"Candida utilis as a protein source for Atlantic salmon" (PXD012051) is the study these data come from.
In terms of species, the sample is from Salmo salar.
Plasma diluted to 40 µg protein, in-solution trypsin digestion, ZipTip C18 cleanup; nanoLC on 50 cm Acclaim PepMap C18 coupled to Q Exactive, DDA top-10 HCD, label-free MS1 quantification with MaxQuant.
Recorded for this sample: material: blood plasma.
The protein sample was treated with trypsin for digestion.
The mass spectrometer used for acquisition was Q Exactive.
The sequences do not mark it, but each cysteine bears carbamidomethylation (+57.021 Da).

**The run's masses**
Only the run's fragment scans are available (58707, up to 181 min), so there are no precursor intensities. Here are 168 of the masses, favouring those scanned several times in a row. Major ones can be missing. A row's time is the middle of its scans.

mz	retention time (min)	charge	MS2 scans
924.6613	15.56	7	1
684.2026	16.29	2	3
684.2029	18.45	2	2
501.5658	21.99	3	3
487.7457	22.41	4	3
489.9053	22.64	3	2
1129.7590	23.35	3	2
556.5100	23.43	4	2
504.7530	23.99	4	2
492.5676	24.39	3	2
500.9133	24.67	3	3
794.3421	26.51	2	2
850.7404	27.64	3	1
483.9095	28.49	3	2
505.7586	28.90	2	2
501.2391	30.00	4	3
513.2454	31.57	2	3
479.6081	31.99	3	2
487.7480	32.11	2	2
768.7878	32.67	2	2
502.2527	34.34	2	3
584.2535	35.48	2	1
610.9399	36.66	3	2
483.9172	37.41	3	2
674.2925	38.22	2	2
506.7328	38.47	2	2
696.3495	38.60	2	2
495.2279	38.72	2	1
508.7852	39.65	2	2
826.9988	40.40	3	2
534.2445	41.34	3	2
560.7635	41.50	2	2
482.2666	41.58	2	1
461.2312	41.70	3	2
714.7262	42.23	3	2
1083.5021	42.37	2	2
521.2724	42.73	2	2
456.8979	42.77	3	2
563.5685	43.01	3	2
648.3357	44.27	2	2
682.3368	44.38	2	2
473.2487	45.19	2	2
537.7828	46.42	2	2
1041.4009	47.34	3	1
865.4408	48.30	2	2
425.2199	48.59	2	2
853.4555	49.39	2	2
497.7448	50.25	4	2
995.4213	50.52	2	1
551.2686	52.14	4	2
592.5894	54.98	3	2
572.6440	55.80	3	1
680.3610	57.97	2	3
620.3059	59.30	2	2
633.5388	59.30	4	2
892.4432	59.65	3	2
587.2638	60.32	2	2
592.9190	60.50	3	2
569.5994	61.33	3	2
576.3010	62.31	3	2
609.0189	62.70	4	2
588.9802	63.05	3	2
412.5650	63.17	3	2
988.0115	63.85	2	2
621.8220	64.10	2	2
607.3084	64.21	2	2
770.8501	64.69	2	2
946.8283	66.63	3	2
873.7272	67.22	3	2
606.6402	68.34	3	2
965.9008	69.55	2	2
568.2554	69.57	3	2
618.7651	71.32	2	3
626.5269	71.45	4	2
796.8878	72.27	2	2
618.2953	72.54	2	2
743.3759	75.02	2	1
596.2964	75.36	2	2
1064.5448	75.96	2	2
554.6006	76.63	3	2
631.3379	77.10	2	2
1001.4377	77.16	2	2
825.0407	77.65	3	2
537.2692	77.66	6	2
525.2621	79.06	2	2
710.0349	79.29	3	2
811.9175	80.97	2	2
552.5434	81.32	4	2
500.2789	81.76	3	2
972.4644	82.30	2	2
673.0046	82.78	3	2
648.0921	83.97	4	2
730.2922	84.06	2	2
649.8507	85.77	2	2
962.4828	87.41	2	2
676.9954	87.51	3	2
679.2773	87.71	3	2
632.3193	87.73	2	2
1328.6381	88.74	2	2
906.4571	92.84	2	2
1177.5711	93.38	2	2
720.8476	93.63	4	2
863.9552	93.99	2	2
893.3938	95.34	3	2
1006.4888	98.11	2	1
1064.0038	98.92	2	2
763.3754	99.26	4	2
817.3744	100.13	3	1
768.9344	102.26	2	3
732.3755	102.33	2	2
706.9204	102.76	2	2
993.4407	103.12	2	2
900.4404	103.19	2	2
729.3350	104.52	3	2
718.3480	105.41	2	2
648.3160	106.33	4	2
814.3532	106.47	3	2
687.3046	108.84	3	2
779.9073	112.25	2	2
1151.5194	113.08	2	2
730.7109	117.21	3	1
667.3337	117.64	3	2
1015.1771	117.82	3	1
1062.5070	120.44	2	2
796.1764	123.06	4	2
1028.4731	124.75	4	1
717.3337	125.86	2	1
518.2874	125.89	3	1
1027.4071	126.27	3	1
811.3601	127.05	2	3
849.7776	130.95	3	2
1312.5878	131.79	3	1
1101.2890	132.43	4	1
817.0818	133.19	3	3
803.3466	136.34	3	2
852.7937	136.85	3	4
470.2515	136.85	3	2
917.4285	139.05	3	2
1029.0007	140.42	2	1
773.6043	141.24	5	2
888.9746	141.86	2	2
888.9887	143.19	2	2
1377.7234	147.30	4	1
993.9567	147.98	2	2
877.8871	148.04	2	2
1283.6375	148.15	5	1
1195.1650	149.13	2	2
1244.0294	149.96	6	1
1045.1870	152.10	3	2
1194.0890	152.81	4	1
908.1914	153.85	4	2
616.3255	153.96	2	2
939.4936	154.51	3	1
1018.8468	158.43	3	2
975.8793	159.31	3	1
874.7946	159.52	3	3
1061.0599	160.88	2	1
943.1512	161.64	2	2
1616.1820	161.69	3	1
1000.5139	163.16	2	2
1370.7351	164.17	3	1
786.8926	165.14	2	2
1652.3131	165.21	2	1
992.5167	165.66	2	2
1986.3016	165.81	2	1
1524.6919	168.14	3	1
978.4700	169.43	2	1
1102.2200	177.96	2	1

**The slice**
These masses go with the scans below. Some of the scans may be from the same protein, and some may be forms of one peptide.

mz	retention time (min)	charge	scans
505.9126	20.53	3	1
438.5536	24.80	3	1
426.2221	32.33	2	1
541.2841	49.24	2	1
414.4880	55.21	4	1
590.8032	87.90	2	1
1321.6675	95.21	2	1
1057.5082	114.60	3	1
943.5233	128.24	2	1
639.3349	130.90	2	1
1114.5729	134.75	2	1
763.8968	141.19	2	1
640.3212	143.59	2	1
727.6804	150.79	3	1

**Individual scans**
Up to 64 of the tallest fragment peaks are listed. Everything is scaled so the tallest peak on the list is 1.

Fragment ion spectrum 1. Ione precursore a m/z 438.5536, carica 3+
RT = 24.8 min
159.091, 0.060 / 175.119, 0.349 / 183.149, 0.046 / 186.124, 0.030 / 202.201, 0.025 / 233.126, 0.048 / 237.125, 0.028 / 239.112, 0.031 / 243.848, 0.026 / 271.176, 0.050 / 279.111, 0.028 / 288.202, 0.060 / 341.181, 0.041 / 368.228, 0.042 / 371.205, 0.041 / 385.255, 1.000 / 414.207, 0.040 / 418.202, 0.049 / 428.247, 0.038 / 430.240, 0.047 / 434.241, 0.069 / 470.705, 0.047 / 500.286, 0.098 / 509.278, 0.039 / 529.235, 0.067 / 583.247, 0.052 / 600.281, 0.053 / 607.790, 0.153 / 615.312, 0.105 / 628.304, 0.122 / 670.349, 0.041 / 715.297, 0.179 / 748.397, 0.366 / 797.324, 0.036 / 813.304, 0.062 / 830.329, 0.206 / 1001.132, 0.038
Possible sequences:
1. VDREQADDPIR: near certain, 99%
From: Transforming growth factor-beta-induced protein ig-h3 (tgfbi, A0ABM3ERV6)
Fragment matches:
m/z 175.119: y1
m/z 288.202: y2
m/z 385.255: y3
m/z 500.286: y4
m/z 615.312: y5
m/z 607.790: y10^2
m/z 371.205: b3
m/z 628.304: b5
m/z 271.176: y2-NH3
m/z 368.228: y3-NH3
m/z 414.207: REQ internal
m/z 529.235: DREQ internal

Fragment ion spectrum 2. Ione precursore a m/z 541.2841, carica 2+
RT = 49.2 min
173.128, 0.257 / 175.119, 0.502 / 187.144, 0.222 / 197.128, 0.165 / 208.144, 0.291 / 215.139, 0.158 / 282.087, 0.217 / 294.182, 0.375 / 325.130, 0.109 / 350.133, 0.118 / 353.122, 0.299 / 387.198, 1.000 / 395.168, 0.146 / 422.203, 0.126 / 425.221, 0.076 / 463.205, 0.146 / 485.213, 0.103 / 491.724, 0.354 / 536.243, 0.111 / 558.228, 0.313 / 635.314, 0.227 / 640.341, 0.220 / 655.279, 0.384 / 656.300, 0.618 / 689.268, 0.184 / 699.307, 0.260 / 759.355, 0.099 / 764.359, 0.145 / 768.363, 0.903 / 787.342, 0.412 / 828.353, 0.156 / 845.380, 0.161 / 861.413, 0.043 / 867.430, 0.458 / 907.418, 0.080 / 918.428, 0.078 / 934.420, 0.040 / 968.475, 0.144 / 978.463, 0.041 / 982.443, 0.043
Possible sequences:
1. LTVLH[Oxidation]DPDR: likely, 75%
From: Alpha-2-HS-glycoprotein 2 (ahsg2, A0A1S3R078), if the peptide is right
Fragment matches:
m/z 175.119: y1
m/z 387.198: y3
m/z 655.279: y5
m/z 768.363: y6
m/z 867.430: y7
m/z 968.475: y8
m/z 215.139: b2
m/z 197.128: b2-H2O
m/z 187.144: a2

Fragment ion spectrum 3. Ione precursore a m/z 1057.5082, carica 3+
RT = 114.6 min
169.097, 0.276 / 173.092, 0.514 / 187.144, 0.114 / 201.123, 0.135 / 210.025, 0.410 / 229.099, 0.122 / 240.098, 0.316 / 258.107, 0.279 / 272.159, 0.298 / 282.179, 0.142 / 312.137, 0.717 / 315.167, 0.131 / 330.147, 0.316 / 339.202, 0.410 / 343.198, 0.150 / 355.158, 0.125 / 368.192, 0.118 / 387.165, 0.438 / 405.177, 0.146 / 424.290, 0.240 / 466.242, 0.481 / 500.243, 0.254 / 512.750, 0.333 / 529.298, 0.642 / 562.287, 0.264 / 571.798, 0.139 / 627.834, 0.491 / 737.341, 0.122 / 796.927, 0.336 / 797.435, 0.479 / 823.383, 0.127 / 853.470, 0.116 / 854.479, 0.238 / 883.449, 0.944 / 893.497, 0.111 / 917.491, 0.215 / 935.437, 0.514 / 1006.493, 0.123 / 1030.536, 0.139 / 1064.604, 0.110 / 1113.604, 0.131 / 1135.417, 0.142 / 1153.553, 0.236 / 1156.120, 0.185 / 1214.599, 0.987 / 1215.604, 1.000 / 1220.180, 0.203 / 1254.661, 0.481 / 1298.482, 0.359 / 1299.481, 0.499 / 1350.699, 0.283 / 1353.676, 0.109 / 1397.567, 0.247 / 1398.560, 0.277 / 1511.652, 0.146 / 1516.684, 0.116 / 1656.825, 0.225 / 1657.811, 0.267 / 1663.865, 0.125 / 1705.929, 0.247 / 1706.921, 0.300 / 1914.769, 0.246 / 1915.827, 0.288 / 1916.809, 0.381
Possible sequences:
1. TAVAAAGLTQMLESDGHYTVFAPTNEAFEK isolated at M+1: very likely, 85%
From: Transforming growth factor-beta-induced protein ig-h3 (tgfbi, A0ABM3ERV6)
Fragment matches:
m/z 737.341: y6
m/z 935.437: y8
m/z 1006.493: y9
m/z 1153.553: y10
m/z 1353.676: y12
m/z 173.092: b2
m/z 272.159: b3
m/z 343.198: b4

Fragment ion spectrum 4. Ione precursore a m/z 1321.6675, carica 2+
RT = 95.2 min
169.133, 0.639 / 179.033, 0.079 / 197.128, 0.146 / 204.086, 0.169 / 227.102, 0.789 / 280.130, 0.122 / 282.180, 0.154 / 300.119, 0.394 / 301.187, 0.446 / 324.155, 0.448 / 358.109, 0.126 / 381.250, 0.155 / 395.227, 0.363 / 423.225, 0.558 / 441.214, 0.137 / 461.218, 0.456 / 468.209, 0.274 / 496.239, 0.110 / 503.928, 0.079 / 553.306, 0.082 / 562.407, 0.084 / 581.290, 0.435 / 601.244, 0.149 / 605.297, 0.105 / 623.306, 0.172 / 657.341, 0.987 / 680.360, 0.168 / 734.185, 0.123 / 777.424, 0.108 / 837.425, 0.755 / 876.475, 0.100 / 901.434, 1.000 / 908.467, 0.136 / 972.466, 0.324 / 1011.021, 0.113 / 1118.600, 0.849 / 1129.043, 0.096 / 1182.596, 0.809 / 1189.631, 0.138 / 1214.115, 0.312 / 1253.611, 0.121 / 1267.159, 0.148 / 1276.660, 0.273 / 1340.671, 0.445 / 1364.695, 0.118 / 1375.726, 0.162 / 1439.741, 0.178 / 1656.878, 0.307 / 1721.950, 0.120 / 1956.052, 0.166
Possible sequences:
1. EAPEPVPDSPAIVSAPLAPM[Oxidation]PVCPGK: very likely, 90%
From: Alpha-2-HS-glycoprotein 2 (ahsg2, A0A1S3R078)
Fragment matches:
m/z 301.187: y3
m/z 461.218: y4
m/z 657.341: y6
m/z 901.434: y8
m/z 972.466: y9
m/z 1182.596: y11
m/z 1340.671: y13
m/z 1439.741: y14
m/z 623.306: b6
m/z 837.425: y8-CH4SO
m/z 908.467: y9-CH4SO
m/z 1118.600: y11-CH4SO
m/z 280.130: b3-H2O
m/z 605.297: b6-H2O
m/z 282.180: PAI internal
m/z 300.119: PDS internal
m/z 324.155: PEP internal
m/z 381.250: PAIV internal
m/z 423.225: PEPV internal
m/z 441.214: PM[Oxidation]PV internal
m/z 468.209: PDSPA internal
m/z 496.239: PVPDS internal
m/z 581.290: PDSPAI internal
m/z 601.244: PM[Oxidation]PVC internal

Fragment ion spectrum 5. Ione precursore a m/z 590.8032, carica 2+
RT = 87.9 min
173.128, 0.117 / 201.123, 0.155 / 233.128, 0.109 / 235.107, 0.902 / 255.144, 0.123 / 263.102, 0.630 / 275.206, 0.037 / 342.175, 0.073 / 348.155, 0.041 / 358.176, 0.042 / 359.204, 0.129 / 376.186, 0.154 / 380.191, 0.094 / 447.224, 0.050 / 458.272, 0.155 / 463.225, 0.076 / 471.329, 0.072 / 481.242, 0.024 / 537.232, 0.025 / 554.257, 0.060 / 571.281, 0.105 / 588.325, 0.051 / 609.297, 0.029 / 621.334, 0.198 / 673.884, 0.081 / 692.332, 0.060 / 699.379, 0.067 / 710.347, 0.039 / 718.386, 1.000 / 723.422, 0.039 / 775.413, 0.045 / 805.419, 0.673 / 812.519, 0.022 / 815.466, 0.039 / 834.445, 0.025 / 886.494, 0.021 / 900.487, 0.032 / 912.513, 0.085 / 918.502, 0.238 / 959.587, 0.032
Possible sequences:
1. DFLSPYVSPR: near certain, 99%
From: Transferrin receptor protein 1 (tfr1a, A0A1S3QWQ7)
Fragment matches:
m/z 359.204: y3
m/z 458.272: y4
m/z 621.334: y5
m/z 718.386: y6
m/z 805.419: y7
m/z 918.502: y8
m/z 263.102: b2
m/z 376.186: b3
m/z 255.144: y2-NH3
m/z 342.175: y3-NH3
m/z 900.487: y8-H2O
m/z 358.176: b3-H2O
m/z 235.107: a2
m/z 173.128: LS-CO internal
m/z 201.123: LS internal
m/z 348.155: SPY internal
m/z 447.224: SPYV internal

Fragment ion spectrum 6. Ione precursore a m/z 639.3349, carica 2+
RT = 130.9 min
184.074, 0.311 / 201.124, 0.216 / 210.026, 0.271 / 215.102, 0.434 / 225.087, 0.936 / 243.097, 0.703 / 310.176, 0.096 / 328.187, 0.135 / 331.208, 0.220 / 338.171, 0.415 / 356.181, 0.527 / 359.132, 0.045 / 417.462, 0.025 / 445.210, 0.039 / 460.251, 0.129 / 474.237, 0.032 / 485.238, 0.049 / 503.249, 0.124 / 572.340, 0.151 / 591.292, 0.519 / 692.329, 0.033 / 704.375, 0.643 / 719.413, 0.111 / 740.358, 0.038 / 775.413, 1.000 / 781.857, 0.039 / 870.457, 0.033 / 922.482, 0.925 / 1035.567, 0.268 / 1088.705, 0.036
Possible sequences:
1. [Delta:H(2)C(2)]-ESLFAIMEVGR: very likely, 90%
From: Alpha-2-HS-glycoprotein 2 (ahsg2, A0A1S3R078)
Fragment matches:
m/z 331.208: y3
m/z 460.251: y4
m/z 591.292: y5
m/z 704.375: y6
m/z 775.413: y7
m/z 922.482: y8
m/z 1035.567: y9
m/z 243.097: b2
m/z 356.181: b3
m/z 503.249: b4
m/z 225.087: b2-H2O
m/z 338.171: b3-H2O
m/z 485.238: b4-H2O
m/z 215.102: a2
m/z 328.187: a3
m/z 201.124: SL internal
m/z 445.210: AIME internal

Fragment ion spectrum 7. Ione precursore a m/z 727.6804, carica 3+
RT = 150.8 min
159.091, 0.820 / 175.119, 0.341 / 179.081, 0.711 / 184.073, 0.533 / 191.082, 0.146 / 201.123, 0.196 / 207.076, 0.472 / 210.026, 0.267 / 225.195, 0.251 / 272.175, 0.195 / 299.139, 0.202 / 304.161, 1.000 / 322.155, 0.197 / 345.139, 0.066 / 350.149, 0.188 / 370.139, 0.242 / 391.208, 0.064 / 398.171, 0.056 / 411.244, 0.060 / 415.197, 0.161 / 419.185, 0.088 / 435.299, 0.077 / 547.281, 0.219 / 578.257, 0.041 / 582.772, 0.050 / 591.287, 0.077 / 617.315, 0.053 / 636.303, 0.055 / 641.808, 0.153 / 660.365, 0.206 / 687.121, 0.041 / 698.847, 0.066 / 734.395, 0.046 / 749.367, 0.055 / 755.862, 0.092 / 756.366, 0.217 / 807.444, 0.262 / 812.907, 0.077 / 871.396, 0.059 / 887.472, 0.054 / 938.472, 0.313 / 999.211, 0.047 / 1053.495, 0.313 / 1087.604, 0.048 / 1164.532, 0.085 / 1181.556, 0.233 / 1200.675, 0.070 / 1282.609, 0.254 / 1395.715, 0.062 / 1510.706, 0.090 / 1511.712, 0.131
Possible sequences:
1. GGQAGGGERSVGYNMHHITPR: long shot, 20%
2. IAVSCHDLTFSLQGCANER isolated at M+3: long shot, 10%
Fragment matches for the first candidate:
m/z 175.119: y1
m/z 272.175: y2
m/z 1053.495: y20-H2O^2

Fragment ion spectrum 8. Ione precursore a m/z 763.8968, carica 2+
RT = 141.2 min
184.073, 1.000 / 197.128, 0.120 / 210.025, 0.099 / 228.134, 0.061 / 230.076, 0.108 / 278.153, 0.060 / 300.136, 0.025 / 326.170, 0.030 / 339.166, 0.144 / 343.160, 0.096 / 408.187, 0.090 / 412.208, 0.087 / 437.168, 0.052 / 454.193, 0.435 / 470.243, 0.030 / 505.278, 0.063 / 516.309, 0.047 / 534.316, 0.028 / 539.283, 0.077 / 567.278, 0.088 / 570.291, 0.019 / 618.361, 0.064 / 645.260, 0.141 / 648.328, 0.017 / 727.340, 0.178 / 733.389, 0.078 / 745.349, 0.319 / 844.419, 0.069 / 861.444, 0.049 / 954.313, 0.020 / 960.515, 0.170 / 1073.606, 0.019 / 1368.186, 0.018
Possible sequences:
1. [Gln->pyro-Glu]-QINDIVQDLNIMK: near certain, 99%
From: Tetranectin (LOC106570071, A0A1S3M3A1)
Fragment matches:
m/z 278.153: y2
m/z 505.278: y4
m/z 618.361: y5
m/z 733.389: y6
m/z 861.444: y7
m/z 960.515: y8
m/z 1073.606: y9
m/z 339.166: b3
m/z 454.193: b4
m/z 567.278: b5
m/z 844.419: y7-NH3
m/z 437.168: b4-NH3
m/z 648.328: b6-H2O
m/z 197.128: a2
m/z 539.283: a5
m/z 343.160: IND internal

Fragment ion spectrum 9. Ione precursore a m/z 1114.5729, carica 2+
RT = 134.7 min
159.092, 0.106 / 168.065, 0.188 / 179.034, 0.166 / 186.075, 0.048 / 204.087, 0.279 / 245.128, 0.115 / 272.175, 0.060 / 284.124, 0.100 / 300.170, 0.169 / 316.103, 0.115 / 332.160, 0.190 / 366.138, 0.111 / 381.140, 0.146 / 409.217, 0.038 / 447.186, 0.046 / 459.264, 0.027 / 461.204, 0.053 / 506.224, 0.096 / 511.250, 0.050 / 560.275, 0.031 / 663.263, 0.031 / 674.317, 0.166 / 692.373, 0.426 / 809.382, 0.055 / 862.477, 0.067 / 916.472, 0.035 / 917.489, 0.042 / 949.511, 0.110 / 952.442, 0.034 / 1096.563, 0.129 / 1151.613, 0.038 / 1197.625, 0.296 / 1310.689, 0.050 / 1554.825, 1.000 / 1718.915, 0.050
Possible sequences:
1. LNDPAYPFITFSGIPSVSFR: very likely, 90%
From: Transferrin receptor protein 1 (tfr1a, A0A1S3QWQ7)
Fragment matches:
m/z 409.217: y3
m/z 692.373: y6
m/z 862.477: y8
m/z 949.511: y9
m/z 1096.563: y10
m/z 1197.625: y11
m/z 1310.689: y12
m/z 1554.825: y14
m/z 511.250: b5
m/z 674.317: b6
m/z 245.128: PF internal
m/z 284.124: DPA internal
m/z 332.160: PAY internal
m/z 447.186: DPAY internal

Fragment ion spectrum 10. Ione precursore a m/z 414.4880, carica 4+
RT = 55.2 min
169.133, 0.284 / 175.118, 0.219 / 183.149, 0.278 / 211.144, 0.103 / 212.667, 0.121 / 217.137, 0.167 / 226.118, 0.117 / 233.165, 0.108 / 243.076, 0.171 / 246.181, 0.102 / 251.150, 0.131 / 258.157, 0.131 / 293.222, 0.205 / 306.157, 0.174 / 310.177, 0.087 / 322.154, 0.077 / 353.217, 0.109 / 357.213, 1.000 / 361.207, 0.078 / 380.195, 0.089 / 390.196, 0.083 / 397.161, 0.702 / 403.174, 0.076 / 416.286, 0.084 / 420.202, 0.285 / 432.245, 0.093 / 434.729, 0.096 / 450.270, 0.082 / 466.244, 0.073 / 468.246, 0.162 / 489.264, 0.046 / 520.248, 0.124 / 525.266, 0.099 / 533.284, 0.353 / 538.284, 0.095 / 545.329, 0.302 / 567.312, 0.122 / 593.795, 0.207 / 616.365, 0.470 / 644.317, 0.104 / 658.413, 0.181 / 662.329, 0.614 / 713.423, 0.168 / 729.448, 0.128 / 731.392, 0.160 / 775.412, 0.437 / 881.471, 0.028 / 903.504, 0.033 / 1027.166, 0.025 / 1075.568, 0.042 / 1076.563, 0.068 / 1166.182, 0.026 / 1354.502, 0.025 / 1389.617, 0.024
Possible sequences:
1. LKPLQGDKLELNMR: near certain, 99%
From: Transforming growth factor-beta-induced protein ig-h3 (tgfbi, A0ABM3ERV6)
Fragment matches:
m/z 175.118: y1
m/z 306.157: y2
m/z 420.202: y3
m/z 533.284: y4
m/z 662.329: y5
m/z 775.412: y6
m/z 903.504: y7
m/z 1075.568: y9
m/z 538.284: y9^2
m/z 403.174: y3-NH3
m/z 644.317: y5-H2O
m/z 593.795: y10-NH3^2
m/z 357.213: DKL internal

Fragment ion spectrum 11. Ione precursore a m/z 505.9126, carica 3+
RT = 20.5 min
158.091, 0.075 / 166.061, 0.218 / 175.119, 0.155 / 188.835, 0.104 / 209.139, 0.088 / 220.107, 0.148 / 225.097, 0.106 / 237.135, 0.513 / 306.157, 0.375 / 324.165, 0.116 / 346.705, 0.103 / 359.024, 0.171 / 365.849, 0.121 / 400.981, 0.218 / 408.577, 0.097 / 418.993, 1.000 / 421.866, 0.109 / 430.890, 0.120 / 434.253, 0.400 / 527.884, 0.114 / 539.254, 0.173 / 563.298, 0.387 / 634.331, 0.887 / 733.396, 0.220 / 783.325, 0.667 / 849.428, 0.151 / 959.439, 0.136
Possible sequences:
1. VHSGSAEDVAEMRK: near certain, 99%
From: Latexin (LXN, B5X2I6)
Fragment matches:
m/z 434.253: y3
m/z 563.298: y4
m/z 634.331: y5
m/z 733.396: y6
m/z 237.135: b2
m/z 324.165: b3
m/z 539.254: b6
m/z 783.325: b8
m/z 306.157: b3-H2O
m/z 209.139: a2
m/z 225.097: HS internal

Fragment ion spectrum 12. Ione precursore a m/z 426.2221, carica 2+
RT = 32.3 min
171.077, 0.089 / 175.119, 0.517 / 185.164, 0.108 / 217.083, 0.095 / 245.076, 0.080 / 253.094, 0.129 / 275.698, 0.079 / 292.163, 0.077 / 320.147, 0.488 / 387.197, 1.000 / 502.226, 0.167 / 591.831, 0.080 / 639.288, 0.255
Possible sequences:
1. VLHDPDR: near certain, 98%
From: Alpha-2-HS-glycoprotein 2 (ahsg2, A0A1S3R078)
Fragment matches:
m/z 175.119: y1
m/z 387.197: y3
m/z 502.226: y4
m/z 639.288: y5
m/z 320.147: y5^2
m/z 185.164: a2
m/z 253.094: HD internal

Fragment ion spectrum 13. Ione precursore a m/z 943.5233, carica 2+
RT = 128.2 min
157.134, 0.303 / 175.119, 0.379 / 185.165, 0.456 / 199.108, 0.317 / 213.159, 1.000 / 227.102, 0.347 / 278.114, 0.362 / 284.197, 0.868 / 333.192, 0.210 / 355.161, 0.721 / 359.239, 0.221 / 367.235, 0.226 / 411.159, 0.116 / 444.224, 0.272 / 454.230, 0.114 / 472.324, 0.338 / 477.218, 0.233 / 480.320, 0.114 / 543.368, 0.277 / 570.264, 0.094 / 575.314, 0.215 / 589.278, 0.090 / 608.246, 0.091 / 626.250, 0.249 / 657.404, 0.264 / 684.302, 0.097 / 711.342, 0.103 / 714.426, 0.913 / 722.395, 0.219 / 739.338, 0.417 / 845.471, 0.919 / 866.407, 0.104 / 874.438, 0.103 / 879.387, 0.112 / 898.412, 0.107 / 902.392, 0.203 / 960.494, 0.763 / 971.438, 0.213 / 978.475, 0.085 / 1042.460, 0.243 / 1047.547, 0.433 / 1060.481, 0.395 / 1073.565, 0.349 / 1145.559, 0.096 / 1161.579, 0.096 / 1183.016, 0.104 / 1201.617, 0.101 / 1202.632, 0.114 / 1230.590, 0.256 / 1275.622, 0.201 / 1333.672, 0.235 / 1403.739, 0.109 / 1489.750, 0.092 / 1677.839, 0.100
Possible sequences:
1. IVAITLNNPDLFIEWK: near certain, 99%
From: Aspartate aminotransferase (LOC106564367, A0ABM3CJZ4)
Fragment matches:
m/z 333.192: y2
m/z 575.314: y4
m/z 722.395: y5
m/z 1047.547: y8
m/z 1161.579: y9
m/z 1275.622: y10
m/z 1489.750: y12
m/z 213.159: b2
m/z 284.197: b3
m/z 444.224: y3-H2O
m/z 480.320: b5-H2O
m/z 185.165: a2

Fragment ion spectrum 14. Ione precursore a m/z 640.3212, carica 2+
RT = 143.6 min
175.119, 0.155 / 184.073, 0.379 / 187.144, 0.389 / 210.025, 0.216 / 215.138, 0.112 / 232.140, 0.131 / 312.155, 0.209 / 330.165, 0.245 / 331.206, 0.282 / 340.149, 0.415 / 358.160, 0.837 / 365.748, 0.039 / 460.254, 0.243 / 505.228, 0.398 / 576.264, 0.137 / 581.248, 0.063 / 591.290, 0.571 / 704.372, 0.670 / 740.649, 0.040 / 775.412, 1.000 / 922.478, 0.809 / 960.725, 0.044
Against scan 6, this peptide measures about 1.97 Da heavier. Recurring here: that scan's y3, y4, y5, y6, y7 and y8. Moved by the same mass: that scan's b3 to 358.160, b4 to 505.228.
Possible sequences:
1. [Formyl]-ESLFAIMEVGR: very likely, 90%
From: Alpha-2-HS-glycoprotein 2 (ahsg2, A0A1S3R078)
Fragment matches:
m/z 175.119: y1
m/z 232.140: y2
m/z 331.206: y3
m/z 460.254: y4
m/z 591.290: y5
m/z 704.372: y6
m/z 775.412: y7
m/z 922.478: y8
m/z 358.160: b3
m/z 505.228: b4
m/z 576.264: b5
m/z 340.149: b3-H2O
m/z 330.165: a3

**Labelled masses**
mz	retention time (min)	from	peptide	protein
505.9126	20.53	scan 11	VHSGSAEDVAEMRK	LXN
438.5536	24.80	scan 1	VDREQADDPIR	tgfbi
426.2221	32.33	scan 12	VLHDPDR	ahsg2
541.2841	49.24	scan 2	LTVLH[Oxidation]DPDR (uncertain)	ahsg2, if the peptide is right
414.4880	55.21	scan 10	LKPLQGDKLELNMR	tgfbi
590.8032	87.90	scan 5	DFLSPYVSPR	tfr1a
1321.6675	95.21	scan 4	EAPEPVPDSPAIVSAPLAPM[Oxidation]PVCPGK	ahsg2
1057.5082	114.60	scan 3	TAVAAAGLTQMLESDGHYTVFAPTNEAFEK isolated at M+1	tgfbi
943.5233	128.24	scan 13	IVAITLNNPDLFIEWK	Aspartate aminotransferase (A0ABM3CJZ4)
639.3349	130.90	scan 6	[Delta:H(2)C(2)]-ESLFAIMEVGR	ahsg2
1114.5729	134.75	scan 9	LNDPAYPFITFSGIPSVSFR	tfr1a
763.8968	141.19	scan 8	[Gln->pyro-Glu]-QINDIVQDLNIMK	Tetranectin (A0A1S3M3A1)
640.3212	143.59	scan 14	[Formyl]-ESLFAIMEVGR	ahsg2
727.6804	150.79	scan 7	GGQAGGGERSVGYNMHHITPR (only a guess)	-

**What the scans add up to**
- Scans 1, 3 and 10: 3 peptides of Transforming growth factor-beta-induced protein ig-h3 (tgfbi, A0ABM3ERV6). These scans cover residues 251-280, 581-594 and 631-641 of its 676 residues.
- Scans 4, 6, 12 and 14: 3 peptides of Alpha-2-HS-glycoprotein 2 (ahsg2, A0A1S3R078). These scans cover residues 173-183, 286-292 and 349-374 of its 378 residues. Scan 2 may belong here too.
- Scans 5 and 9: 2 peptides of Transferrin receptor protein 1 (tfr1a, A0A1S3QWQ7). These scans cover residues 539-558 and 695-704 of its 771 residues.